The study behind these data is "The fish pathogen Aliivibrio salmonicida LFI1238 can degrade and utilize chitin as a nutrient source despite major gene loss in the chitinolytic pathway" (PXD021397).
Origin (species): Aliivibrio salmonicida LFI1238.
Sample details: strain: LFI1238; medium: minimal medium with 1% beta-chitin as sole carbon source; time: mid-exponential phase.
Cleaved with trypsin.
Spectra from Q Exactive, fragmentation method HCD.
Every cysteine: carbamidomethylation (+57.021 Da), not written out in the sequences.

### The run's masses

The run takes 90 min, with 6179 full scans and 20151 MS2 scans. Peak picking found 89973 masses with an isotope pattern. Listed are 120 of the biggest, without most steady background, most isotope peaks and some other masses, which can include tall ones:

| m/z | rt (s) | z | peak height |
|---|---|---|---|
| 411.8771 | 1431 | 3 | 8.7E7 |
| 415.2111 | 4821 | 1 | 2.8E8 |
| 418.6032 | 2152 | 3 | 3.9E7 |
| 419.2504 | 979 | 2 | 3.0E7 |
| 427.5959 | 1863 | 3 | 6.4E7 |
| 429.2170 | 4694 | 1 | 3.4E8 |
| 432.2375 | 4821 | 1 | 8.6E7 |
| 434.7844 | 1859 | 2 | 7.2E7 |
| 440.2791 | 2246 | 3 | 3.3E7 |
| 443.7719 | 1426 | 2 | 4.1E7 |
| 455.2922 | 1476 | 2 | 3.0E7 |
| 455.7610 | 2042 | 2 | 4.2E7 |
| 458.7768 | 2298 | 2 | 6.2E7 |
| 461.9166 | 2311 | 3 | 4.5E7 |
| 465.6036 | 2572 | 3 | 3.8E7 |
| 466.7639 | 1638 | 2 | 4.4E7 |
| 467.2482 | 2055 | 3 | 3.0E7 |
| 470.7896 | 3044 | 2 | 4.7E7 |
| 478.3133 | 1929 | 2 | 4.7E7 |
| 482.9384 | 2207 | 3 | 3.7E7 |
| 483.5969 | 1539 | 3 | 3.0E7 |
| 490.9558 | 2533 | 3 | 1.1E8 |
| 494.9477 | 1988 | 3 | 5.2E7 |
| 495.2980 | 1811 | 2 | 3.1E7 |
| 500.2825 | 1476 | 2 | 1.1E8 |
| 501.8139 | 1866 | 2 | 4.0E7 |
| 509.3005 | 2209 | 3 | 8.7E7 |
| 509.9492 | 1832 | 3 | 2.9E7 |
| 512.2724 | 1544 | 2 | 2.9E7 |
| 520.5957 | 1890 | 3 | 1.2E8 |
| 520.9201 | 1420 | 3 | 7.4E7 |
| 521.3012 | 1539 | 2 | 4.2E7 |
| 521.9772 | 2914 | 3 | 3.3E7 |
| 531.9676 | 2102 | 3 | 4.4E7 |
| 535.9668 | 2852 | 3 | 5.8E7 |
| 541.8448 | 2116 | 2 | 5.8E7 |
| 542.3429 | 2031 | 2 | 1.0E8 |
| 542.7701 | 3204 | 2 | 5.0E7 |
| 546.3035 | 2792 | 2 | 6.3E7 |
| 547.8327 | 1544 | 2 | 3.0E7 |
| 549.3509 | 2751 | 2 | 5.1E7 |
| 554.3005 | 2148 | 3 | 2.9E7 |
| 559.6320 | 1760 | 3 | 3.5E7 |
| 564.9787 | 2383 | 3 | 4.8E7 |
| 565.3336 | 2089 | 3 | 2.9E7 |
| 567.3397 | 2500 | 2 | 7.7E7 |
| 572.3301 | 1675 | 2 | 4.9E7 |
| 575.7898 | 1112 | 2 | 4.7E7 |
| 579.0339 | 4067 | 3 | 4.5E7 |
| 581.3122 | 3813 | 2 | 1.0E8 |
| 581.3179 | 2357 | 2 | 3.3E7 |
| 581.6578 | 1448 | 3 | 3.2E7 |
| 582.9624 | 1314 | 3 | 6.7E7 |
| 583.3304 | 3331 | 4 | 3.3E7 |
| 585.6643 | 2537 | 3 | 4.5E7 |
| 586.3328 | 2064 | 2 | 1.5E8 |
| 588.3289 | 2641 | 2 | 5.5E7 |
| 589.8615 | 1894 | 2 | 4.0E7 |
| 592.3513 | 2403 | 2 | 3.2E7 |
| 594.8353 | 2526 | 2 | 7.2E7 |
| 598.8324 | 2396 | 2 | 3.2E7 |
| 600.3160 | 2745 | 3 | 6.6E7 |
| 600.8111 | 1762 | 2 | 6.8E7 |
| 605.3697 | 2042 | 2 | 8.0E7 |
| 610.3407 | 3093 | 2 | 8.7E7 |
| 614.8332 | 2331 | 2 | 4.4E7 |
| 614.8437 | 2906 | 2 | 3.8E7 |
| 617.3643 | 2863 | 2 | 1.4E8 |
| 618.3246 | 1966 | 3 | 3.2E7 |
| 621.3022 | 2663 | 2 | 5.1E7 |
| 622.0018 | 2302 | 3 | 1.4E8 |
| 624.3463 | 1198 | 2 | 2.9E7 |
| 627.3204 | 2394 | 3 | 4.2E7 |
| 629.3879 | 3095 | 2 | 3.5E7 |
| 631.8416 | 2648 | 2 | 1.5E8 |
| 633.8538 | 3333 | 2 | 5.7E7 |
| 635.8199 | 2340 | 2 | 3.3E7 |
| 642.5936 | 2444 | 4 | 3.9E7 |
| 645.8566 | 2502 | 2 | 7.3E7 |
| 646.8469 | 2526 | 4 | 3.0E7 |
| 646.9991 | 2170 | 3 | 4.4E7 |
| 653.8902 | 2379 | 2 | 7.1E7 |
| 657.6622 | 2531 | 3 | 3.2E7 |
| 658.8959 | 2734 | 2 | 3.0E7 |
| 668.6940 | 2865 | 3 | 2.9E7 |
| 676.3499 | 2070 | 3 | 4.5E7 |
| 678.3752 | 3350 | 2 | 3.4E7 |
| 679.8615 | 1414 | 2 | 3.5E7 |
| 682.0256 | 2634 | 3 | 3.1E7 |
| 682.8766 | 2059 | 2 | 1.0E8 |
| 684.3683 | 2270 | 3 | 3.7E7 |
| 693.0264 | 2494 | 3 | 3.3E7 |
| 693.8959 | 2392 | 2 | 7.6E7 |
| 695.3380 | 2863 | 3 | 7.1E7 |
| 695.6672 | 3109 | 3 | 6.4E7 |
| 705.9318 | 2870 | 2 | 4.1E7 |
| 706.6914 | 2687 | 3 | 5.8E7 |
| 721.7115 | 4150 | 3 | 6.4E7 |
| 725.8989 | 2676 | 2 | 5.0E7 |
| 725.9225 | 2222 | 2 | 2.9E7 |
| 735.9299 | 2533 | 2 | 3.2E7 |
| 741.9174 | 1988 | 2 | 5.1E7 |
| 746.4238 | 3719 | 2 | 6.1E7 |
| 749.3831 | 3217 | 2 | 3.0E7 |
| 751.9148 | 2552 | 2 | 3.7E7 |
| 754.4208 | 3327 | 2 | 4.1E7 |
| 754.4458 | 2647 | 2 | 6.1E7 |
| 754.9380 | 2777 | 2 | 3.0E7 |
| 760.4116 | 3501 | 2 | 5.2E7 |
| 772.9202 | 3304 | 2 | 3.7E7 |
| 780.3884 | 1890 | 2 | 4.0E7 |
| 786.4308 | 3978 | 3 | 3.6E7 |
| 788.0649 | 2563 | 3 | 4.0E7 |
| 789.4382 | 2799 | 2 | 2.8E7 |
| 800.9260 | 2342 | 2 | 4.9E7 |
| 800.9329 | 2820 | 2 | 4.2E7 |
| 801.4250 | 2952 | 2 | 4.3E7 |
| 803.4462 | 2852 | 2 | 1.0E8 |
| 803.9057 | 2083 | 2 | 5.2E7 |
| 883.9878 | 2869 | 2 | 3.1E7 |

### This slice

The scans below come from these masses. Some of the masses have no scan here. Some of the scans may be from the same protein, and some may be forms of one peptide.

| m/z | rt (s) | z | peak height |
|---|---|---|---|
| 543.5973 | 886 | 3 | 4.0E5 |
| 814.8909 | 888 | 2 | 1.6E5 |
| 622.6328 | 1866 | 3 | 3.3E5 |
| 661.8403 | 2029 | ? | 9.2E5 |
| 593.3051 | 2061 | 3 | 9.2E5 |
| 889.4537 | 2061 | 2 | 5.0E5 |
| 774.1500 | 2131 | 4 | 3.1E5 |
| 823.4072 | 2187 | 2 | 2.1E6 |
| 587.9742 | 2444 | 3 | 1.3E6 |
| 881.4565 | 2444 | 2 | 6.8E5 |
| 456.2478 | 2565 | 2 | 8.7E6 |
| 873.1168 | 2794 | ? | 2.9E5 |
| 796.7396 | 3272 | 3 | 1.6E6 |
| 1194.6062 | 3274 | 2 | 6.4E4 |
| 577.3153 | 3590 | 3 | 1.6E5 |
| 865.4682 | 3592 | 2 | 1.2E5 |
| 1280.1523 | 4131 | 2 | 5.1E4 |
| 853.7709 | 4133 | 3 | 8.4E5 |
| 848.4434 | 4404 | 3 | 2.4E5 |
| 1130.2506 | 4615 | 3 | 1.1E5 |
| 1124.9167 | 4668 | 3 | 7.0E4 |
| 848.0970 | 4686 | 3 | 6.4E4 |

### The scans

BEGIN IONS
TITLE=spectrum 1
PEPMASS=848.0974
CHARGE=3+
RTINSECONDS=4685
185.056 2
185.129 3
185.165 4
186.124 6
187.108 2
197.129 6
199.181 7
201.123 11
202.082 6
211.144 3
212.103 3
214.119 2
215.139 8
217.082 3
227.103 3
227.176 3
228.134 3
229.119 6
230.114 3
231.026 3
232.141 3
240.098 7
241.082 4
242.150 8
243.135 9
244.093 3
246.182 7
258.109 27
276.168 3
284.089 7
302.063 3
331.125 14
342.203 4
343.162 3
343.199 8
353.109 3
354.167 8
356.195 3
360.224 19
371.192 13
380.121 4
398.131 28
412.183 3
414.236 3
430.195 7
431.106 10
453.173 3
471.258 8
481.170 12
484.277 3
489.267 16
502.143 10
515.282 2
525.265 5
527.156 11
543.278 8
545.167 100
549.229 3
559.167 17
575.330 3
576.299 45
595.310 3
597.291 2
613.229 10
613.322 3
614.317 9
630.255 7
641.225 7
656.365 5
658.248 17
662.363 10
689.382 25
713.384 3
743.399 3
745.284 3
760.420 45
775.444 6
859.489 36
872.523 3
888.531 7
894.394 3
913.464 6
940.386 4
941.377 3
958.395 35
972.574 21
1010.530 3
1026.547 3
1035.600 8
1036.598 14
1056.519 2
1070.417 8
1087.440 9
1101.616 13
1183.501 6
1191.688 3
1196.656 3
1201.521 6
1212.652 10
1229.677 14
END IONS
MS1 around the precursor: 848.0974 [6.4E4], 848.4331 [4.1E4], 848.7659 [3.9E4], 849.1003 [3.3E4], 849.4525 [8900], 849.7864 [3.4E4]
Peak annotations: 246.182 is y2 +VK; 360.224 is y3 +N; 489.267 is y4 +E; 576.299 is y5 +S; 689.382 is y6 +L; 760.420 is y7 +A; 859.489 is y8 +V; 972.574 is y9 +L; 1101.616 is y10 +E; 1229.677 is y11 +Q; 284.089 is b3 +AN[Ammonia-loss]D; 398.131 is b4 +N; 545.167 is b5 +M[Oxidation]; 658.248 is b6 +I; 745.284 is b7 +S; 958.395 is b9 +NV; 1087.440 is b10 +E; 343.199 is y3-NH3; 471.258 is y4-H2O; 743.399 is y7-NH3; 1212.652 is y11-NH3; 380.121 is b4-H2O; 481.170 is b5-CH4SO; 527.156 is b5-H2O; 641.225 is b6-NH3; 894.394 is b9-CH4SO; 940.386 is b9-H2O; 1070.417 is b10-NH3; 1183.501 is b11-NH3; 630.255 is a6; 185.129 is internal AL; 186.124 is internal NV-CO; 199.181 is internal LI-CO; 201.123 is internal IS; 202.082 is internal SN; 214.119 is internal NV; 215.139 is internal EL-CO; 217.082 is internal SE; 227.176 is internal LI; 229.119 is internal VE; 230.114 is internal QE-CO; 240.098 is internal QE-H2O; 242.150 is internal IQ; 243.135 is internal EL; 244.093 is internal EN; 258.109 is internal QE; 331.125 is internal SEN; 342.203 is internal VEL; 343.162 is internal NVE; 371.192 is internal IQE; 414.236 is internal ISNV; 430.195 is internal SNVE; 484.277 is internal ELIQ
Interpretation: AN[Ammonia-loss]DNM[Oxidation]ISNVELIQELVALSENVK (confidence 60%); ANDN[Ammonia-loss]M[Oxidation]ISNVELIQELVALSENVK (confidence 15%); something else (confidence 25%)
Source protein: Methyl-accepting chemotaxis protein (VSAL_I1636, B6EMD7), if the peptide is right

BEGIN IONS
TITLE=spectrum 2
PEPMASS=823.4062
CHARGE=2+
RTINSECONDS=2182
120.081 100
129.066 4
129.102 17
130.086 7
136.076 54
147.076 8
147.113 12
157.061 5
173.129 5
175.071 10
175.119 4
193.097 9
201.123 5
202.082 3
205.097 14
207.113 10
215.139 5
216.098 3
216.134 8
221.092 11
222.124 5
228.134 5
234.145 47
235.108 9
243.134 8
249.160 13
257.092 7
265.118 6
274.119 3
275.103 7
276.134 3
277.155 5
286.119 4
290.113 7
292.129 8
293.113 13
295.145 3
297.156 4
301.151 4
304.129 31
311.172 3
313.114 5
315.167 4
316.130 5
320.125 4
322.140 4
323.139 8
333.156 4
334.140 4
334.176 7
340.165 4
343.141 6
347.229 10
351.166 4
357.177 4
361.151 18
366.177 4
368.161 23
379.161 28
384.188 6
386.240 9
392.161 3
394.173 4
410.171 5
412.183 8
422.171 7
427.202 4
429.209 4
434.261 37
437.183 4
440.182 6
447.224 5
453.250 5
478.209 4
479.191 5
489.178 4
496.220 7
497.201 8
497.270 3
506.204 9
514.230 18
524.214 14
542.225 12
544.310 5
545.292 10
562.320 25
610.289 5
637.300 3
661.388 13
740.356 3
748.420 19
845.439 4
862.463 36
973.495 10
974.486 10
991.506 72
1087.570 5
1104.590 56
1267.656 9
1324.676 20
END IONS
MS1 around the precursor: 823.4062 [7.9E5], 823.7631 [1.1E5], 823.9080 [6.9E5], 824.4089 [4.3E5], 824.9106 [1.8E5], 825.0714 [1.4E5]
Peak annotations: 147.113 is y1 +K; 234.145 is y2 +S; 347.229 is y3 +I; 434.261 is y4 +S; 562.320 is y5 +Q; 661.388 is y6 +V; 748.420 is y7 +S; 862.463 is y8 +N; 991.506 is y9 +E; 1104.590 is y10 +I; 1267.656 is y11 +Y; 1324.676 is y12 +G; 175.071 is b2 +SS; 322.140 is b3 +F; 379.161 is b4 +G; 542.225 is b5 +Y; 129.102 is y1-H2O; 130.086 is y1-NH3; 216.134 is y2-H2O; 544.310 is y5-H2O; 545.292 is y5-NH3; 845.439 is y8-NH3; 973.495 is y9-H2O; 974.486 is y9-NH3; 1087.570 is y10-NH3; 157.061 is b2-H2O; 304.129 is b3-H2O; 361.151 is b4-H2O; 524.214 is b5-H2O; 637.300 is b6-H2O; 147.076 is a2; 351.166 is a4; 514.230 is a5; 173.129 is internal SI-CO; 193.097 is internal GY-CO; 201.123 is internal SI; 202.082 is internal NS; 205.097 is internal FG; 207.113 is internal SF-CO; 215.139 is internal IE-CO; 216.098 is internal QS; 221.092 is internal GY; 228.134 is internal VQ; 235.108 is internal SF; 243.134 is internal IE; 249.160 is internal YI-CO; 274.119 is internal SFG-H2O; 277.155 is internal YI; 292.129 is internal SFG; 297.156 is internal SVQ-H2O; 301.151 is internal NSV; 315.167 is internal SVQ; 334.176 is internal GYI; 357.177 is internal IEN; 368.161 is internal FGY; 429.209 is internal NSVQ; 120.081 is imm. F; 136.076 is imm. Y
Interpretation: SSFGYIENSVQSISK (confidence 99%)
Source protein: Methyl-accepting chemotaxis protein (VSAL_I1636, B6EMD7)

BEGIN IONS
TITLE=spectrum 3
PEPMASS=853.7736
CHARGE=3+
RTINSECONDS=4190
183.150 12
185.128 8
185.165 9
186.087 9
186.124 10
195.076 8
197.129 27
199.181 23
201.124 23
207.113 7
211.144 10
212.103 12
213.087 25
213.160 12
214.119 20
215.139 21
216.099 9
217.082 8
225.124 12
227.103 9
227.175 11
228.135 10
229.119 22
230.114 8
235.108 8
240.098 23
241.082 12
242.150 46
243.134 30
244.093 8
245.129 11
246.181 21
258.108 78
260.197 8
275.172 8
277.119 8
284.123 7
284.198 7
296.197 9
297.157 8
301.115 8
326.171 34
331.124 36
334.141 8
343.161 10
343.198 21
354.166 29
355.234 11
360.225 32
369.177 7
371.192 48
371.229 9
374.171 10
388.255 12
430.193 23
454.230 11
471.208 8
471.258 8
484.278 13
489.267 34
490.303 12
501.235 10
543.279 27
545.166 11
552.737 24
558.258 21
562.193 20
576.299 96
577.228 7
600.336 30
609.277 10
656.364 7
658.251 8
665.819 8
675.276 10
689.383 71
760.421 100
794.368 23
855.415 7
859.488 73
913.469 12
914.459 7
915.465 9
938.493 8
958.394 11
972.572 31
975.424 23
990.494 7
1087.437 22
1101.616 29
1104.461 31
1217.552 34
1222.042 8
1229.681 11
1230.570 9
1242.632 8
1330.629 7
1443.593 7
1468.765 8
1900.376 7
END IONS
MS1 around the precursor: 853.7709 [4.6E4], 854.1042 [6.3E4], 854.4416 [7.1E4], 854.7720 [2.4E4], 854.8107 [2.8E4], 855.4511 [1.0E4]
Peak annotations: 246.181 is y2 +VK; 360.225 is y3 +N; 489.267 is y4 +E; 576.299 is y5 +S; 689.383 is y6 +L; 760.421 is y7 +A; 859.488 is y8 +V; 972.572 is y9 +L; 1101.616 is y10 +E; 1229.681 is y11 +Q; 186.087 is b2 +AN; 301.115 is b3 +D; 562.193 is b5 +NM[Oxidation]; 675.276 is b6 +I; 975.424 is b9 +SNV; 1104.461 is b10 +E; 1217.552 is b11 +L; 1330.629 is b12 +I; 343.198 is y3-NH3; 471.258 is y4-H2O; 545.166 is b5-NH3; 658.251 is b6-NH3; 958.394 is b9-NH3; 1087.437 is b10-NH3; 284.198 is internal LVA; 331.124 is internal SEN; 343.161 is internal NVE; 355.234 is internal LIQ; 371.192 is internal IQE; 371.229 is internal VALS; 430.193 is internal SNVE; 484.278 is internal ELIQ
Interpretation: ANDNM[Oxidation]ISNVELIQELVALSENVK (confidence 99%)
Source protein: Methyl-accepting chemotaxis protein (VSAL_I1636, B6EMD7)

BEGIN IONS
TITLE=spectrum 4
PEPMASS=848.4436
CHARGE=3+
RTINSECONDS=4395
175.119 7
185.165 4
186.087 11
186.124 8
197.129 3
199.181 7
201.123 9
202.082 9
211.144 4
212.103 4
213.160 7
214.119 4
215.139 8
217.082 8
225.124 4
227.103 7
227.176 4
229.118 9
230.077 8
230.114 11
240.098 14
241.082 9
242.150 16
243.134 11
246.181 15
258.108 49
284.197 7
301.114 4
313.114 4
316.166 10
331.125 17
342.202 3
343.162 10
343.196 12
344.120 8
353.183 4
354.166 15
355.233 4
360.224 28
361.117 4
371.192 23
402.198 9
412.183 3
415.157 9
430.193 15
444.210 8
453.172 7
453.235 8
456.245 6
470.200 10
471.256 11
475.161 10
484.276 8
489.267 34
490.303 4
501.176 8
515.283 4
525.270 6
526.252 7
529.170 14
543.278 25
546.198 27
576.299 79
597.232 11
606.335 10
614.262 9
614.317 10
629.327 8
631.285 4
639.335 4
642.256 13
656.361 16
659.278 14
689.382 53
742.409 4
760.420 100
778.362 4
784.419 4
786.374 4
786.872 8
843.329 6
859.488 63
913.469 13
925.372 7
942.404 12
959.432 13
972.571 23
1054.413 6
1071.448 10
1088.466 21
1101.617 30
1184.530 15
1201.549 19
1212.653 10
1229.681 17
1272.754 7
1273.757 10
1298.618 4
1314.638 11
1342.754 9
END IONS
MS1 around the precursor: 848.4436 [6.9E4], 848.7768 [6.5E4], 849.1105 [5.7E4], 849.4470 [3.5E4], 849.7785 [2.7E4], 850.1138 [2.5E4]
Relative to scan 3, this peptide measures about 15.99 Da lighter. The peaks in common include scan 3's y4, y5, y6, y7, y8, y9, y10 and y11. Shifted by that mass: scan 3's b5 to 546.198, b6 to 659.278, b9 to 959.432, b10 to 1088.466, b11 to 1201.549.
Peak annotations: 246.181 is y2 +VK; 360.224 is y3 +N; 489.267 is y4 +E; 576.299 is y5 +S; 689.382 is y6 +L; 760.420 is y7 +A; 859.488 is y8 +V; 972.571 is y9 +L; 1101.617 is y10 +E; 1229.681 is y11 +Q; 1342.754 is y12 +I; 186.087 is b2 +AN; 301.114 is b3 +D; 415.157 is b4 +N; 546.198 is b5 +M; 659.278 is b6 +I; 959.432 is b9 +SNV; 1088.466 is b10 +E; 1201.549 is b11 +L; 1314.638 is b12 +I; 343.196 is y3-NH3; 471.256 is y4-H2O; 742.409 is y7-H2O; 1212.653 is y11-NH3; 606.335 is y11-H2O++; 529.170 is b5-NH3; 642.256 is b6-NH3; 843.329 is b8-NH3; 942.404 is b9-NH3; 1071.448 is b10-NH3; 1184.530 is b11-NH3; 631.285 is a6; 185.165 is internal LV-CO; 186.124 is internal NV-CO; 199.181 is internal LI-CO; 201.123 is internal IS; 202.082 is internal SN; 213.160 is internal LV; 214.119 is internal NV; 215.139 is internal EL-CO; 217.082 is internal SE; 225.124 is internal EL-H2O; 227.176 is internal LI; 229.118 is internal VE; 230.077 is internal ND; 230.114 is internal QE-CO; 240.098 is internal QE-H2O; 242.150 is internal IQ; 243.134 is internal EL; 258.108 is internal QE; 284.197 is internal LVA; 313.114 is internal SEN-H2O; 331.125 is internal SEN; 342.202 is internal VEL; 343.162 is internal NVE; 344.120 is internal NDN; 353.183 is internal IQE-H2O; 355.233 is internal LIQ; 361.117 is internal DNM; 371.192 is internal IQE; 430.193 is internal SNVE; 444.210 is internal LSEN; 456.245 is internal NVEL; 475.161 is internal NDNM; 484.276 is internal ELIQ
Interpretation: ANDNMISNVELIQELVALSENVK (confidence 99%)
Source protein: Methyl-accepting chemotaxis protein (VSAL_I1636, B6EMD7)

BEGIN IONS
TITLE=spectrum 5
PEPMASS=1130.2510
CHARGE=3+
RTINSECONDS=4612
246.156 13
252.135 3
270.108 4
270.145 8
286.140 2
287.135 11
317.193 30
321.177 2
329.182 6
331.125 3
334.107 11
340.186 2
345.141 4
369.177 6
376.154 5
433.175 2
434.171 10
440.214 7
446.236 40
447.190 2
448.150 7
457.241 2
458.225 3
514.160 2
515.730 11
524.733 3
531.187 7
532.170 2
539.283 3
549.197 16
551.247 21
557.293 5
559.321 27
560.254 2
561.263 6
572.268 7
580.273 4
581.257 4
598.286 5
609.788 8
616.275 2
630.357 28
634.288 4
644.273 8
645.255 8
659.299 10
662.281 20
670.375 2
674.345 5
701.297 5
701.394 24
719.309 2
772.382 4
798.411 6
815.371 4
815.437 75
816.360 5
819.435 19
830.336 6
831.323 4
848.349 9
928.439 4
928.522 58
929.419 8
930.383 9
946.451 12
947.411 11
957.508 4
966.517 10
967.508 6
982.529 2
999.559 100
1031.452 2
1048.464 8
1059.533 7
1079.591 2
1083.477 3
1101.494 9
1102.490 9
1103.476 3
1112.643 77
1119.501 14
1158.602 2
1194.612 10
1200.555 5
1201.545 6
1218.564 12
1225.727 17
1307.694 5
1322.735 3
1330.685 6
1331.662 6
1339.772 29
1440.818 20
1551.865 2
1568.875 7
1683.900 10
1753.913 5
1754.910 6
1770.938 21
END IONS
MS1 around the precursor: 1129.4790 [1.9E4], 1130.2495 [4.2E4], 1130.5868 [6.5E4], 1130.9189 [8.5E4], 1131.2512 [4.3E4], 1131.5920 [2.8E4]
Peak annotations: 246.156 is y2 +AR; 317.193 is y3 +A; 446.236 is y4 +E; 559.321 is y5 +I; 630.357 is y6 +A; 701.394 is y7 +A; 815.437 is y8 +N; 928.522 is y9 +L; 999.559 is y10 +A; 1112.643 is y11 +L; 1225.727 is y12 +L; 1339.772 is y13 +N; 1440.818 is y14 +T; 1568.875 is y15 +Q; 1683.900 is y16 +D; 1770.938 is y17 +S; 287.135 is b3 +TNA; 434.171 is b4 +M[Oxidation]; 549.197 is b5 +D; 662.281 is b6 +I; 719.309 is b7 +G; 848.349 is b8 +E; 947.411 is b9 +V; 1048.464 is b10 +T; 1119.501 is b11 +A; 1218.564 is b12 +V; 1331.662 is b13 +I; 798.411 is y8-NH3; 982.529 is y10-NH3; 1322.735 is y13-NH3; 1753.913 is y17-NH3; 270.108 is b3-NH3; 531.187 is b5-H2O; 532.170 is b5-NH3; 598.286 is b6-CH4SO; 644.273 is b6-H2O; 645.255 is b6-NH3; 701.297 is b7-H2O; 830.336 is b8-H2O; 831.323 is b8-NH3; 930.383 is b9-NH3; 1101.494 is b11-H2O; 1200.555 is b12-H2O; 1201.545 is b12-NH3; 634.288 is a6; 286.140 is internal DIG; 329.182 is internal TNL; 331.125 is internal SDQ; 334.107 is internal AM[Oxidation]D; 345.141 is internal DQT; 376.154 is internal M[Oxidation]DI; 433.175 is internal M[Oxidation]DIG; 447.190 is internal AM[Oxidation]DI; 448.150 is internal NAM[Oxidation]D; 457.241 is internal QTNL; 1102.490 is b11-H2O iso1; 1754.910 is y17-NH3 iso1
Interpretation: TNAM[Oxidation]DIGEVTAVISSISDQTNLLALNAAIEAAR (confidence 99%)
Source protein: Methyl-accepting chemotaxis protein (VSAL_I1636, B6EMD7)

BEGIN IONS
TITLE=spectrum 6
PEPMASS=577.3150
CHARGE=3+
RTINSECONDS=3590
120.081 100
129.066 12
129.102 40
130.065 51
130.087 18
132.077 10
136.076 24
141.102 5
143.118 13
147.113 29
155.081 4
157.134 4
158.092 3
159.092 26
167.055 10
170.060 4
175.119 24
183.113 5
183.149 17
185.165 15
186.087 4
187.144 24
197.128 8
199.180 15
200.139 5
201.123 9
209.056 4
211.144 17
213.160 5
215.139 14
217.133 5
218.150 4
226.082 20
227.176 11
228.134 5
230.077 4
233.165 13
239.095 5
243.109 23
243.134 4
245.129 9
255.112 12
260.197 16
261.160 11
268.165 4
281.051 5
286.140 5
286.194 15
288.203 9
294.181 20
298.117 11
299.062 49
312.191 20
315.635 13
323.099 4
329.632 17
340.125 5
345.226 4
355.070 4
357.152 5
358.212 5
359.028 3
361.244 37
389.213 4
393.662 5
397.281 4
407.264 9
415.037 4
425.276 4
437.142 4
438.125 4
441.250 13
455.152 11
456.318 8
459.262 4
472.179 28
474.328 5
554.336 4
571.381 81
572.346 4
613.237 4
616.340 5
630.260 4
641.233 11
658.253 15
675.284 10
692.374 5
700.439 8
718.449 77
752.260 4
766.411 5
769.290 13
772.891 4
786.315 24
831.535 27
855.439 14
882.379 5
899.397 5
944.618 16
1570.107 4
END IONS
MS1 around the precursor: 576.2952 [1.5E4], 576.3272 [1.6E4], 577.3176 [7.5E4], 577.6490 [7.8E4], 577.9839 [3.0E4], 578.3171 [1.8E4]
Peak annotations: 147.113 is y1 +K; 260.197 is y2 +L; 361.244 is y3 +T; 474.328 is y4 +I; 571.381 is y5 +P; 286.194 is y5++; 718.449 is y6 +F; 831.535 is y7 +I; 944.618 is y8 +L; 243.109 is b2 +NQ; 357.152 is b3 +N; 472.179 is b4 +D; 658.253 is b5 +W; 786.315 is b6 +Q; 899.397 is b7 +L; 129.102 is y1-H2O; 130.087 is y1-NH3; 456.318 is y4-H2O; 700.439 is y6-H2O; 407.264 is y7-H2O++; 226.082 is b2-NH3; 340.125 is b3-NH3; 455.152 is b4-NH3; 641.233 is b5-NH3; 769.290 is b6-NH3; 882.379 is b7-NH3; 630.260 is a5; 183.149 is internal PI-CO; 187.144 is internal IT-CO; 197.128 is internal IT-H2O; 199.180 is internal LI-CO; 211.144 is internal PI; 215.139 is internal IT; 217.133 is internal FP-CO; 227.176 is internal LI; 230.077 is internal ND; 233.165 is internal IF-CO; 245.129 is internal FP; 261.160 is internal IF; 294.181 is internal PIT-H2O; 312.191 is internal PIT; 358.212 is internal IFP; 425.276 is internal PITL; 459.262 is internal FPIT; 120.081 is imm. F; 159.092 is imm. W
Interpretation: NQNDWQLIFPITLK (confidence 99%)
Source protein: Vitamin B12-dependent ribonucleotide reductase (VSAL_I1270, B6EK07)

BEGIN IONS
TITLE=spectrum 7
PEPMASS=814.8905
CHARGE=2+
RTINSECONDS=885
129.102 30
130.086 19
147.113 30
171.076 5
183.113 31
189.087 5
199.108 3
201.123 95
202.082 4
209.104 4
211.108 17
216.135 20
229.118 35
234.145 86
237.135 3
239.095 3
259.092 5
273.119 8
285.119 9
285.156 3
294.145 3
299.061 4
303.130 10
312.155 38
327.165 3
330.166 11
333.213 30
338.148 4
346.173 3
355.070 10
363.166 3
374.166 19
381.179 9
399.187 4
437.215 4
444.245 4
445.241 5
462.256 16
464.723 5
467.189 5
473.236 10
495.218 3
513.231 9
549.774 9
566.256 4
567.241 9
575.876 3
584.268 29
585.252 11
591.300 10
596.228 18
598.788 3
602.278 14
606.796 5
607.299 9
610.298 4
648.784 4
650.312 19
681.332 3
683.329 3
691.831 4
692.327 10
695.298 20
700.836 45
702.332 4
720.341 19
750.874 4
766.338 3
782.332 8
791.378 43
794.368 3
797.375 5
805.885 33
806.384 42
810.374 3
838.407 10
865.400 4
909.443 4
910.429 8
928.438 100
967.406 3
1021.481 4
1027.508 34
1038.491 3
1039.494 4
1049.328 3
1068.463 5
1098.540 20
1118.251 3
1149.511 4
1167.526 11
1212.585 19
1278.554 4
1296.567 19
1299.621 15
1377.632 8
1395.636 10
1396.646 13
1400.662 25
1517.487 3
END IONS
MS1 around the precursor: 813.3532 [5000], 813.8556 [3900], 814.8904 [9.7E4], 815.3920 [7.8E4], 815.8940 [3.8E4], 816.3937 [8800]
Peak annotations: 147.113 is y1 +K; 234.145 is y2 +S; 333.213 is y3 +V; 462.256 is y4 +E; 591.300 is y5 +E; 720.341 is y6 +E; 791.378 is y7 +A; 928.438 is y8 +H; 464.723 is y8++; 1027.508 is y9 +V; 1098.540 is y10 +A; 549.774 is y10++; 1212.585 is y11 +N; 606.796 is y11++; 1299.621 is y12 +S; 650.312 is y12++; 1400.662 is y13 +T; 700.836 is y13++; 229.118 is b2 +EV; 330.166 is b3 +T; 602.278 is b6 +SNA; 838.407 is b8 +VH; 909.443 is b9 +A; 1038.491 is b10 +E; 1167.526 is b11 +E; 584.268 is b11++; 1296.567 is b12 +E; 648.784 is b12++; 1395.636 is b13 +V; 129.102 is y1-H2O; 130.086 is y1-NH3; 216.135 is y2-H2O; 444.245 is y4-H2O; 702.332 is y6-H2O; 910.429 is y8-H2O; 691.831 is y13-H2O++; 692.327 is y13-NH3++; 211.108 is b2-H2O; 312.155 is b3-H2O; 399.187 is b4-H2O; 513.231 is b5-H2O; 585.252 is b6-NH3; 683.329 is b7-H2O; 1149.511 is b11-H2O; 1278.554 is b12-H2O; 1377.632 is b13-H2O; 201.123 is a2; 805.885 is precursor-H2O++; 806.384 is precursor-NH3++; 171.076 is internal TS-H2O; 189.087 is internal TS; 202.082 is internal SN; 209.104 is internal HA; 237.135 is internal VH; 259.092 is internal EE; 273.119 is internal SNA; 285.119 is internal TSN-H2O; 285.156 is internal NAV; 303.130 is internal TSN; 338.148 is internal HAE; 374.166 is internal TSNA; 437.215 is internal VHAE; 467.189 is internal HAEE; 1396.646 is b13 iso1
Interpretation: EVTSNAVHAEEEVSK (confidence 99%)
Source protein: Methyl-accepting chemotaxis protein (VSAL_I1636, B6EMD7)

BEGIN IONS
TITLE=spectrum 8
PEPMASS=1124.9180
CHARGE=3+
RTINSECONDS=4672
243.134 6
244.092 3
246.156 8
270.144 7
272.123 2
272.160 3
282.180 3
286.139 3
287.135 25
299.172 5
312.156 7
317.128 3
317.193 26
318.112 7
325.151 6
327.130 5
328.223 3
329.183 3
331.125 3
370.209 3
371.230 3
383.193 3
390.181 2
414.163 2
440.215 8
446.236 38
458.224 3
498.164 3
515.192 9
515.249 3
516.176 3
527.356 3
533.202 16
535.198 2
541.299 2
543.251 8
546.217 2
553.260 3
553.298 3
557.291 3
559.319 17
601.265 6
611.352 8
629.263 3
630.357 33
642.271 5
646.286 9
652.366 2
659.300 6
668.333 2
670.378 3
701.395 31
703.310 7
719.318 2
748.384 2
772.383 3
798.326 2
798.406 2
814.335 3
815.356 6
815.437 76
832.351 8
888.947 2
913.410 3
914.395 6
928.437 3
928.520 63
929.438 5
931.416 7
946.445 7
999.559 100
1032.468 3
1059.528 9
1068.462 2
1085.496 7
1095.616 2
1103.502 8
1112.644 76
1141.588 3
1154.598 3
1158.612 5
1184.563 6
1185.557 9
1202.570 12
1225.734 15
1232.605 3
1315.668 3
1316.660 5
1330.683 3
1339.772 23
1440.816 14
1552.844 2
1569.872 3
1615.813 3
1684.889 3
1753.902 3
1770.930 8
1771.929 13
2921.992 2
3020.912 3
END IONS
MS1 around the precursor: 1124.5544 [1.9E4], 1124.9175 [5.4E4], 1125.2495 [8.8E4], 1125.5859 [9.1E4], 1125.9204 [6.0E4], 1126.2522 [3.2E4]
Relative to scan 5, the neutral mass is about 16.00 Da lighter. Shared peaks include scan 5's y8, y9, y10, y11, y12, y13, y14 and y17. Moved by the same mass: scan 5's b5 to 533.202, b6 to 646.286, b7 to 703.310, b8 to 832.351, b9 to 931.416.
Peak annotations: 246.156 is y2 +AR; 317.193 is y3 +A; 446.236 is y4 +E; 559.319 is y5 +I; 630.357 is y6 +A; 701.395 is y7 +A; 815.437 is y8 +N; 928.520 is y9 +L; 999.559 is y10 +A; 1112.644 is y11 +L; 1225.734 is y12 +L; 1339.772 is y13 +N; 1440.816 is y14 +T; 1770.930 is y17 +SDQ; 287.135 is b3 +TNA; 533.202 is b5 +MD; 646.286 is b6 +I; 703.310 is b7 +G; 832.351 is b8 +E; 931.416 is b9 +V; 1032.468 is b10 +T; 1103.502 is b11 +A; 1202.570 is b12 +V; 798.406 is y8-NH3; 1095.616 is y11-NH3; 1753.902 is y17-NH3; 515.192 is b5-H2O; 516.176 is b5-NH3; 629.263 is b6-NH3; 814.335 is b8-H2O; 913.410 is b9-H2O; 914.395 is b9-NH3; 1085.496 is b11-H2O; 1184.563 is b12-H2O; 243.134 is internal IE; 244.092 is internal DQ; 272.123 is internal EAA; 272.160 is internal VTA; 286.139 is internal DIG; 299.172 is internal ALN; 317.128 is internal NAM; 318.112 is internal AMD; 329.183 is internal TNL; 331.125 is internal SDQ; 370.209 is internal ALNA; 371.230 is internal VTAV; 1185.557 is b12-H2O iso1; 1771.929 is y17 iso1
Interpretation: TNAMDIGEVTAVISSISDQTNLLALNAAIEAAR (confidence 99%)
Source protein: Methyl-accepting chemotaxis protein (VSAL_I1636, B6EMD7)

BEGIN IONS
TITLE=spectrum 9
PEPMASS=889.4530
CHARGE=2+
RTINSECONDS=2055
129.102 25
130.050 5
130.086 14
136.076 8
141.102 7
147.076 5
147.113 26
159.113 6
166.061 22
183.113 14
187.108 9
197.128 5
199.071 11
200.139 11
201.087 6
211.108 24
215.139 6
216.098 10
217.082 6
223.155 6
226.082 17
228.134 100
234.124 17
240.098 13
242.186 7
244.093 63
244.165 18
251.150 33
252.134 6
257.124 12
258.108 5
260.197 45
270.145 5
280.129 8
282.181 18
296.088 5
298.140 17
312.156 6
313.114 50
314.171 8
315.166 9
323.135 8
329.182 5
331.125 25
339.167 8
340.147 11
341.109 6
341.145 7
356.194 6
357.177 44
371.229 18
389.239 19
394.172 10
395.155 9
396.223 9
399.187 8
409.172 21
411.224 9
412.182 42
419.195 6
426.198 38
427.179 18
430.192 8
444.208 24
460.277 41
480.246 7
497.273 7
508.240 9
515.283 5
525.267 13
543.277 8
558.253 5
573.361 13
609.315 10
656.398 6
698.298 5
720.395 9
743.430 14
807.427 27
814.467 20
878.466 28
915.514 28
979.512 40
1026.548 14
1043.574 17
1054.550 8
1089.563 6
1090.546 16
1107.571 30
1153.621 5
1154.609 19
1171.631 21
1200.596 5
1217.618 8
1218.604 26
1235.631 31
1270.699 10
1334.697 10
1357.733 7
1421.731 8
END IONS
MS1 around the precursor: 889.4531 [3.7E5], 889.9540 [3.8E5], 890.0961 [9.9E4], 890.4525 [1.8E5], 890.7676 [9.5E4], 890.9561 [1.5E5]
Peak annotations: 147.113 is y1 +K; 260.197 is y2 +L; 389.239 is y3 +E; 460.277 is y4 +A; 573.361 is y5 +I; 720.395 is y6 +M[Oxidation]; 807.427 is y7 +S; 878.466 is y8 +A; 979.512 is y9 +T; 1107.571 is y10 +Q; 1235.631 is y11 +Q; 1334.697 is y12 +V; 1421.731 is y13 +S; 228.134 is b2 +IN; 357.177 is b3 +E; 444.208 is b4 +S; 543.277 is b5 +V; 129.102 is y1-H2O; 130.086 is y1-NH3; 242.186 is y2-H2O; 371.229 is y3-H2O; 656.398 is y6-CH4SO; 743.430 is y7-CH4SO; 814.467 is y8-CH4SO; 915.514 is y9-CH4SO; 1043.574 is y10-CH4SO; 1089.563 is y10-H2O; 1090.546 is y10-NH3; 1171.631 is y11-CH4SO; 1217.618 is y11-H2O; 1218.604 is y11-NH3; 609.315 is y11-H2O++; 1270.699 is y12-CH4SO; 1357.733 is y13-CH4SO; 211.108 is b2-NH3; 339.167 is b3-H2O; 340.147 is b3-NH3; 426.198 is b4-H2O; 427.179 is b4-NH3; 525.267 is b5-H2O; 200.139 is a2; 329.182 is a3; 515.283 is a5; 159.113 is internal SV-CO; 187.108 is internal SV; 199.071 is internal ES-H2O; 201.087 is internal AE; 216.098 is internal NE-CO; 217.082 is internal ES; 226.082 is internal NE-H2O; 244.093 is internal NE; 257.124 is internal QQ; 313.114 is internal NES-H2O; 314.171 is internal IAE; 315.166 is internal SVQ; 331.125 is internal NES; 356.194 is internal VQQ; 419.195 is internal ASM[Oxidation]I; 430.192 is internal NESV
Interpretation: INESVQQTASM[Oxidation]IAELK (confidence 99%)
Source protein: Methyl-accepting chemotaxis protein (VSAL_I1636, B6EMD7)

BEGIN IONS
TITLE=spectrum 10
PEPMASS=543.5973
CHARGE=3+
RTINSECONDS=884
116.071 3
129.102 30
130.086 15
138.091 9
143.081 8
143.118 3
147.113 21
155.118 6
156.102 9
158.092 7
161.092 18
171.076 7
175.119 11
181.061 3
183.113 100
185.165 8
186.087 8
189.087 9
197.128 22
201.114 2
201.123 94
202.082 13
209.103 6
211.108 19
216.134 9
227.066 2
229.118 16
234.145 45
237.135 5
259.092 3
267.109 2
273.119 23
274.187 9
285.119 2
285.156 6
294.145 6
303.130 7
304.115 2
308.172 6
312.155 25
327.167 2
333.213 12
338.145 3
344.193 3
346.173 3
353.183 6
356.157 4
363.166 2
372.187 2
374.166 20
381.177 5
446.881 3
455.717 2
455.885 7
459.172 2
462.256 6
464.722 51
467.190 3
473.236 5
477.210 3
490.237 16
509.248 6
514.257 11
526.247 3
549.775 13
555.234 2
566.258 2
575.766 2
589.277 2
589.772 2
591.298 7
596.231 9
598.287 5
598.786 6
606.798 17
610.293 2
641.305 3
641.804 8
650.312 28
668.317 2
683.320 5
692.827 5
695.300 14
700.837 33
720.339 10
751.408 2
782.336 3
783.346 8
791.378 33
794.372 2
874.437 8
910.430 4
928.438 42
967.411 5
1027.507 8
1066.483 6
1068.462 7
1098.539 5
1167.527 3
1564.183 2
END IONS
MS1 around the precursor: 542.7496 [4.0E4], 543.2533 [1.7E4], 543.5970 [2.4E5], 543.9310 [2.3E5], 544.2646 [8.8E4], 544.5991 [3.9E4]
Same neutral mass as scan 7, in a different charge state and at about the same time. The peaks in common include scan 7's y8, y8++, y9, y10, y10++, y11++, y12++ and y13++.
Peak annotations: 147.113 is y1 +K; 234.145 is y2 +S; 333.213 is y3 +V; 462.256 is y4 +E; 591.298 is y5 +E; 720.339 is y6 +E; 791.378 is y7 +A; 928.438 is y8 +H; 464.722 is y8++; 1027.507 is y9 +V; 514.257 is y9++; 1098.539 is y10 +A; 549.775 is y10++; 606.798 is y11++ +N; 650.312 is y12++ +S; 700.837 is y13++ +T; 229.118 is b2 +EV; 1167.527 is b11; 129.102 is y1-H2O; 130.086 is y1-NH3; 216.134 is y2-H2O; 910.430 is y8-H2O; 455.717 is y8-H2O++; 598.287 is y11-NH3++; 641.305 is y12-H2O++; 641.804 is y12-NH3++; 211.108 is b2-H2O; 312.155 is b3-H2O; 201.123 is a2; 158.092 is internal NA-CO; 161.092 is internal TS-CO; 171.076 is internal TS-H2O; 186.087 is internal NA; 189.087 is internal TS; 202.082 is internal SN; 209.103 is internal HA; 237.135 is internal VH; 259.092 is internal EE; 273.119 is internal SNA; 285.119 is internal TSN-H2O; 285.156 is internal NAV; 303.130 is internal TSN; 308.172 is internal AVH; 338.145 is internal HAE; 372.187 is internal SNAV; 374.166 is internal TSNA; 459.172 is internal AEEE; 467.190 is internal HAEE; 598.786 is y11-NH3++ iso1
Interpretation: EVTSNAVHAEEEVSK (confidence 99%)
Source protein: Methyl-accepting chemotaxis protein (VSAL_I1636, B6EMD7)

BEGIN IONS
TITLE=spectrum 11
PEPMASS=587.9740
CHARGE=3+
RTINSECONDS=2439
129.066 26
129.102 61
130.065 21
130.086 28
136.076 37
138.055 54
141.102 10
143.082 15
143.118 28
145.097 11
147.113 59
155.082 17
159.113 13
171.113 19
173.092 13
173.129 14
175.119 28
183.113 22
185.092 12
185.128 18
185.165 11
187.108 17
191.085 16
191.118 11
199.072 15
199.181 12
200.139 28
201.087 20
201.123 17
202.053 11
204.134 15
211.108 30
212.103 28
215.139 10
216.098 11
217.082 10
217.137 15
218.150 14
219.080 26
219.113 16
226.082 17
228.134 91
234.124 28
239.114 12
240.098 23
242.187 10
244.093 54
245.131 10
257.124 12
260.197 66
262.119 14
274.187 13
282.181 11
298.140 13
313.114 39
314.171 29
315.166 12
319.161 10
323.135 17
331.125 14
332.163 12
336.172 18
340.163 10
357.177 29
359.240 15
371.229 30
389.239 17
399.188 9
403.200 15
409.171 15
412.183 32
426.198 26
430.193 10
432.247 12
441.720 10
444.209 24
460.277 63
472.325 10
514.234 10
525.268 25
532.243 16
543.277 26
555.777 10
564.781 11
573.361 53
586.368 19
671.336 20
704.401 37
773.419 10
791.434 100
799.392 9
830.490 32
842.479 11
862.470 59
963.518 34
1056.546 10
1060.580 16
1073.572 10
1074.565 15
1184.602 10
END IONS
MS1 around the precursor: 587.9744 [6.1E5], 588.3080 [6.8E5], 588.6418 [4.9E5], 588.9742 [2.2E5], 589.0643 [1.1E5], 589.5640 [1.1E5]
Against scan 9, the neutral mass is about 15.99 Da lighter. Recurring here: scan 9's b3, b4, b5, y1, y2, y3, y4 and y5. Shifted by that mass: scan 9's y6 to 704.401, y7 to 791.434, y8 to 862.470, y9 to 963.518.
Peak annotations: 147.113 is y1 +K; 260.197 is y2 +L; 389.239 is y3 +E; 460.277 is y4 +A; 573.361 is y5 +I; 704.401 is y6 +M; 791.434 is y7 +S; 862.470 is y8 +A; 963.518 is y9 +T; 228.134 is b2 +IN; 357.177 is b3 +E; 444.209 is b4 +S; 543.277 is b5 +V; 671.336 is b6 +Q; 799.392 is b7 +Q; 129.102 is y1-H2O; 130.086 is y1-NH3; 242.187 is y2-H2O; 371.229 is y3-H2O; 773.419 is y7-H2O; 1073.572 is y10-H2O; 211.108 is b2-NH3; 426.198 is b4-H2O; 525.268 is b5-H2O; 200.139 is a2; 313.114 is internal NES-H2O; 314.171 is internal IAE; 315.166 is internal SVQ; 331.125 is internal NES; 332.163 is internal SMI; 403.200 is internal ASMI; 430.193 is internal NESV
Interpretation: INESVQQTASMIAELK (confidence 99%)
Source protein: Methyl-accepting chemotaxis protein (VSAL_I1636, B6EMD7)

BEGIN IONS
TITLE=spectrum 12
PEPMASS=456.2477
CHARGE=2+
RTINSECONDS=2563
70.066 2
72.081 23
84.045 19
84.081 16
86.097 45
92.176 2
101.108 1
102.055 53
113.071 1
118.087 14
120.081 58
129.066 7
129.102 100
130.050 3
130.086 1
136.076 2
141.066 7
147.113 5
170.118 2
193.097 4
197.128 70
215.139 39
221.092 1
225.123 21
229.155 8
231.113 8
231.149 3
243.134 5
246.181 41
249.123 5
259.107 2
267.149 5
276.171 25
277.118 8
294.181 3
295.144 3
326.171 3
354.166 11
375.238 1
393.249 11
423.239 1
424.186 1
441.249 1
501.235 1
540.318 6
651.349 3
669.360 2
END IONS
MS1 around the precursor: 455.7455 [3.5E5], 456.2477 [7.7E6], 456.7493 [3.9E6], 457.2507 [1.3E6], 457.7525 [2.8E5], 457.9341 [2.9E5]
Peak annotations: 118.087 is y1 +V; 246.181 is y2 +K; 393.249 is y3 +F; 540.318 is y4 +F; 669.360 is y5 +E; 243.134 is b2 +EL; 229.155 is y2-NH3; 375.238 is y3-H2O; 651.349 is y5-H2O; 225.123 is b2-H2O; 354.166 is b3-H2O; 501.235 is b4-H2O; 102.055 is a1; 215.139 is a2; 249.123 is internal EF-CO; 259.107 is internal EF-H2O; 267.149 is internal FF-CO; 276.171 is internal FK; 277.118 is internal EF; 295.144 is internal FF; 423.239 is internal FFK; 424.186 is internal EFF; 72.081 is imm. V; 84.045 is imm. E-H2O; 84.081 is imm. K-NH3; 86.097 is imm. L/I; 101.108 is imm. K; 120.081 is imm. F
Interpretation: ELEFFKV (confidence 99%)
Source protein: Methyl-accepting chemotaxis protein (VSAL_I1636, B6EMD7)

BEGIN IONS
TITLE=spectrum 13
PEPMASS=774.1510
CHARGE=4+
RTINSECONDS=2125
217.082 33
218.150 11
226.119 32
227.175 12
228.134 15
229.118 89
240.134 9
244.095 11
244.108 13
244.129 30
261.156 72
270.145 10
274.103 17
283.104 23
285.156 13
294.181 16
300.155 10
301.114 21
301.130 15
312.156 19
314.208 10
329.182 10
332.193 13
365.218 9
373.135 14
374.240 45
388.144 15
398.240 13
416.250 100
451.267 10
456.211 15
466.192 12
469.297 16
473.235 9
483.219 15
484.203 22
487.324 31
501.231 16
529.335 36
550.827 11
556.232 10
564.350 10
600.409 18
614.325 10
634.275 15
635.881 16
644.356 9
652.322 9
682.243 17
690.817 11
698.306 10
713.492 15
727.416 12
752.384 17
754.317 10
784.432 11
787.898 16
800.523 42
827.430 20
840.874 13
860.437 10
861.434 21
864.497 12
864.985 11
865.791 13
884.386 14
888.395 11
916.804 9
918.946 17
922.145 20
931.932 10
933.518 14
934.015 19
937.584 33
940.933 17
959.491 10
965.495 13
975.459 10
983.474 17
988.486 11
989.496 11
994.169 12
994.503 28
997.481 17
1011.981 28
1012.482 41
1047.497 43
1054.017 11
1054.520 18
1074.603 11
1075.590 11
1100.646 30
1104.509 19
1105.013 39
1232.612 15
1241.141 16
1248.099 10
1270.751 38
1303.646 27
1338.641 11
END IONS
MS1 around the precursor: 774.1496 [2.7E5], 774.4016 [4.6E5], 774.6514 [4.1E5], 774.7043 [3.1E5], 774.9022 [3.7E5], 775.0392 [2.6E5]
Peak annotations: 261.156 is y2 +NK; 374.240 is y3 +L; 487.324 is y4 +I; 600.409 is y5 +I; 713.492 is y6 +L; 800.523 is y7 +S; 937.584 is y8 +H; 469.297 is y8++; 1100.646 is y9 +Y; 550.827 is y9++; 1270.751 is y11 +GI; 635.881 is y11++; 864.985 is y16++; 933.518 is y17++ +H; 1075.590 is y19++ +FH; 827.430 is y22+++ +SQD; 922.145 is y25+++ +GNL; 994.169 is y27+++ +SE; 501.231 is b5; 940.933 is b18++; 997.481 is b19++ +I; 244.129 is y2-NH3; 312.156 is b3-H2O; 483.219 is b5-H2O; 484.203 is b5-NH3; 931.932 is b18-H2O++; 473.235 is a5; 228.134 is internal AVG; 274.103 is internal SEG; 283.104 is internal EGN-H2O; 285.156 is internal GNL; 301.114 is internal EGN; 314.208 is internal SLI; 329.182 is internal LSQ; 388.144 is internal SEGN; 451.267 is internal HSLI; 934.015 is y17++ iso1; 994.503 is y27+++ iso1
Interpretation: ISEGNLSQDFHHSSNAVGIYHSLIILNK (confidence 99%)
Source protein: Methyl-accepting chemotaxis protein (VSAL_I1636, B6EMD7)

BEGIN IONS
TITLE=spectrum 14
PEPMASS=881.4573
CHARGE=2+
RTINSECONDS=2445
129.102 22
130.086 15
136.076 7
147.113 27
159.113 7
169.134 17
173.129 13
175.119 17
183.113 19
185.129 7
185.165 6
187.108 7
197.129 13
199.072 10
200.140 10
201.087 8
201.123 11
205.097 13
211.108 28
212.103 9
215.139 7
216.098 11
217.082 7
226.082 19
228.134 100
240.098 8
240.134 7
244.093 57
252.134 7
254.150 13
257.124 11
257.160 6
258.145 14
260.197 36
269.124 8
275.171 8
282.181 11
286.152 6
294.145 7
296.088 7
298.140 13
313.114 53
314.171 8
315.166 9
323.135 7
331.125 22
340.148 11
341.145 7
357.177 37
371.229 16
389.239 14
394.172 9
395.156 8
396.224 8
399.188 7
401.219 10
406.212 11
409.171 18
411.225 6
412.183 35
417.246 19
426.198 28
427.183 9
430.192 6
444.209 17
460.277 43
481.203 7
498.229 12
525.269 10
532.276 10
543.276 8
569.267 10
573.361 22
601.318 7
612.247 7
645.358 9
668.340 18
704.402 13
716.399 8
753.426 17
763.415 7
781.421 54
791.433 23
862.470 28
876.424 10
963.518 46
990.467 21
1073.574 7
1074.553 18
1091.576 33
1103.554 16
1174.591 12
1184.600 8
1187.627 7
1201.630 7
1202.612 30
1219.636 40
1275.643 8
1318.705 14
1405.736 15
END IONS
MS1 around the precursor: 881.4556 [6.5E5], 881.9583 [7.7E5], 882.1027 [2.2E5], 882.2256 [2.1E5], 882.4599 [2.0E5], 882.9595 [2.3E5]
Same neutral mass as scan 11, in a different charge state and at about the same time. The peaks in common include that scan's y2, y3, y4, y5, y6, y7, y8 and y9.
Peak annotations: 147.113 is y1 +K; 260.197 is y2 +L; 389.239 is y3 +E; 460.277 is y4 +A; 573.361 is y5 +I; 704.402 is y6 +M; 791.433 is y7 +S; 862.470 is y8 +A; 963.518 is y9 +T; 1091.576 is y10 +Q; 1219.636 is y11 +Q; 1318.705 is y12 +V; 1405.736 is y13 +S; 228.134 is b2 +IN; 357.177 is b3 +E; 444.209 is b4 +S; 543.276 is b5 +V; 129.102 is y1-H2O; 130.086 is y1-NH3; 371.229 is y3-H2O; 1073.574 is y10-H2O; 1074.553 is y10-NH3; 1201.630 is y11-H2O; 1202.612 is y11-NH3; 601.318 is y11-H2O++; 211.108 is b2-NH3; 340.148 is b3-NH3; 426.198 is b4-H2O; 427.183 is b4-NH3; 525.269 is b5-H2O; 200.140 is a2; 159.113 is internal SV-CO; 185.129 is internal IA; 187.108 is internal SV; 199.072 is internal ES-H2O; 201.087 is internal AE; 216.098 is internal NE-CO; 217.082 is internal ES; 226.082 is internal NE-H2O; 244.093 is internal NE; 257.124 is internal QQ; 313.114 is internal NES-H2O; 314.171 is internal IAE; 315.166 is internal SVQ; 331.125 is internal NES; 430.192 is internal NESV
Interpretation: INESVQQTASMIAELK (confidence 99%)
Source protein: Methyl-accepting chemotaxis protein (VSAL_I1636, B6EMD7)

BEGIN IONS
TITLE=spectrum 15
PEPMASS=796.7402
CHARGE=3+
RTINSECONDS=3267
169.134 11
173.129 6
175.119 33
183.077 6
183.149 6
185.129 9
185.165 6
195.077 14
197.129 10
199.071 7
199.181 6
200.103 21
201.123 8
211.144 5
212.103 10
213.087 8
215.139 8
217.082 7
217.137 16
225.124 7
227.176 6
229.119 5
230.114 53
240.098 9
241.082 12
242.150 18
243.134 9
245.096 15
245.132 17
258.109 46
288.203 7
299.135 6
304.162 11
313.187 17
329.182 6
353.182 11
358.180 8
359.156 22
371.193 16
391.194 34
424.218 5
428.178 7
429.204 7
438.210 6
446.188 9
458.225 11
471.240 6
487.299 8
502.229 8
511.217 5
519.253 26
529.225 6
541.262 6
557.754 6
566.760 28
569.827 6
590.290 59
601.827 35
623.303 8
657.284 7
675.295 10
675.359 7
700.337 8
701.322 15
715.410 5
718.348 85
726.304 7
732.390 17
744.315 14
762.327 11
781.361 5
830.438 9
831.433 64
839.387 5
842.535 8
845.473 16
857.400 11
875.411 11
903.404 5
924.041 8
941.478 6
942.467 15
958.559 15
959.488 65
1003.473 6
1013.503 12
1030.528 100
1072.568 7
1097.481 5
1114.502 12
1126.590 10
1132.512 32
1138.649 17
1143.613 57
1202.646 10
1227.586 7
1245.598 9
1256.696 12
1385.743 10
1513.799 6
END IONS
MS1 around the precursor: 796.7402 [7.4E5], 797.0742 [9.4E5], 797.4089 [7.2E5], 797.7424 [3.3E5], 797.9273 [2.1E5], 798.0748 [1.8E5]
Peak annotations: 175.119 is y1 +R; 304.162 is y2 +E; 391.194 is y3 +S; 519.253 is y4 +Q; 590.290 is y5 +A; 718.348 is y6 +Q; 831.433 is y7 +L; 959.488 is y8 +Q; 1030.528 is y9 +A; 1143.613 is y10 +I; 1256.696 is y11 +I; 1385.743 is y12 +E; 1513.799 is y13 +Q; 230.114 is b2 +TQ; 359.156 is b3 +E; 446.188 is b4 +S; 675.295 is b6 +TQ; 762.327 is b7 +S; 875.411 is b8 +I; 1003.473 is b9 +Q; 1132.512 is b10 +E; 1245.598 is b11 +I; 502.229 is y4-NH3; 700.337 is y6-H2O; 701.322 is y6-NH3; 941.478 is y8-H2O; 942.467 is y8-NH3; 471.240 is y8-H2O++; 1013.503 is y9-NH3; 1126.590 is y10-NH3; 212.103 is b2-H2O; 213.087 is b2-NH3; 428.178 is b4-H2O; 529.225 is b5-H2O; 657.284 is b6-H2O; 744.315 is b7-H2O; 857.400 is b8-H2O; 1114.502 is b10-H2O; 1227.586 is b11-H2O; 173.129 is internal SI-CO; 185.129 is internal IA; 199.071 is internal ES-H2O; 199.181 is internal II-CO; 200.103 is internal AQ; 201.123 is internal SI; 215.139 is internal EI-CO; 217.082 is internal ES; 225.124 is internal EI-H2O; 227.176 is internal II; 240.098 is internal QE-H2O; 242.150 is internal IQ; 243.134 is internal EI; 258.109 is internal QE; 313.187 is internal IAQ; 329.182 is internal QSI; 353.182 is internal IQE-H2O; 371.193 is internal IQE; 458.225 is internal SIQE
Interpretation: TQESTQSIQEIIAQLQAQSER (confidence 99%)
Source protein: Methyl-accepting chemotaxis protein (VSAL_I1636, B6EMD7)
Likely co-fragmented peptide: AEEAAEM[Oxidation]AISSPLLEDIDLAGAR (3+, m/z 796.73): 487.299 is y5; 715.410 is y7; 830.438 is y8; 1072.568 is y10

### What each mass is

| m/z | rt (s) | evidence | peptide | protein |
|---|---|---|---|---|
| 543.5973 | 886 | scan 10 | EVTSNAVHAEEEVSK | Methyl-accepting chemotaxis protein (B6EMD7) |
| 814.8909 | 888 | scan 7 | EVTSNAVHAEEEVSK | Methyl-accepting chemotaxis protein (B6EMD7) |
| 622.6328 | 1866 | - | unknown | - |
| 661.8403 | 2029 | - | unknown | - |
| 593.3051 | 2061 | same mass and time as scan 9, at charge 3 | INESVQQTASM[Oxidation]IAELK | Methyl-accepting chemotaxis protein (B6EMD7) |
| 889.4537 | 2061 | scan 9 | INESVQQTASM[Oxidation]IAELK | Methyl-accepting chemotaxis protein (B6EMD7) |
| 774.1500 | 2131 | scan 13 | ISEGNLSQDFHHSSNAVGIYHSLIILNK | Methyl-accepting chemotaxis protein (B6EMD7) |
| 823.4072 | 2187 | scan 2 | SSFGYIENSVQSISK | Methyl-accepting chemotaxis protein (B6EMD7) |
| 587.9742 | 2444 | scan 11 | INESVQQTASMIAELK | Methyl-accepting chemotaxis protein (B6EMD7) |
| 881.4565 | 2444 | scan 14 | INESVQQTASMIAELK | Methyl-accepting chemotaxis protein (B6EMD7) |
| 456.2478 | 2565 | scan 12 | ELEFFKV | Methyl-accepting chemotaxis protein (B6EMD7) |
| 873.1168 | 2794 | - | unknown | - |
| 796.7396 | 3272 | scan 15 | TQESTQSIQEIIAQLQAQSER | Methyl-accepting chemotaxis protein (B6EMD7) |
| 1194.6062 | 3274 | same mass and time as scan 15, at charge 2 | TQESTQSIQEIIAQLQAQSER | Methyl-accepting chemotaxis protein (B6EMD7) |
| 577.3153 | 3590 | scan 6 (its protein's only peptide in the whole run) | NQNDWQLIFPITLK | Vitamin B12-dependent ribonucleotide reductase (B6EK07) (rests on one peptide) |
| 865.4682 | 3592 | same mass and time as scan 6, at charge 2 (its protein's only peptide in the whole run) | NQNDWQLIFPITLK | Vitamin B12-dependent ribonucleotide reductase (B6EK07) (rests on one peptide) |
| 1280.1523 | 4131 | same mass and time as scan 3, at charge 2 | ANDNM[Oxidation]ISNVELIQELVALSENVK | Methyl-accepting chemotaxis protein (B6EMD7) |
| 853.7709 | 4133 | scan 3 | ANDNM[Oxidation]ISNVELIQELVALSENVK | Methyl-accepting chemotaxis protein (B6EMD7) |
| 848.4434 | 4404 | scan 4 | ANDNMISNVELIQELVALSENVK | Methyl-accepting chemotaxis protein (B6EMD7) |
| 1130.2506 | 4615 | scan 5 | TNAM[Oxidation]DIGEVTAVISSISDQTNLLALNAAIEAAR | Methyl-accepting chemotaxis protein (B6EMD7) |
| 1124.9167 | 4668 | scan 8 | TNAMDIGEVTAVISSISDQTNLLALNAAIEAAR | Methyl-accepting chemotaxis protein (B6EMD7) |
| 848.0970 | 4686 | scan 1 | AN[Ammonia-loss]DNM[Oxidation]ISNVELIQELVALSENVK (uncertain) | Methyl-accepting chemotaxis protein (B6EMD7), if the peptide is right |

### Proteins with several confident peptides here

- Scans 2, 3, 4, 5, 7, 8, 9, 10, 11, 12, 13, 14 and 15: 8 peptides of Methyl-accepting chemotaxis protein (VSAL_I1636, B6EMD7). These scans cover residues 236-263, 320-334, 356-404, 426-484 and 541-547 of its 547 residues. Scan 1 may belong here too.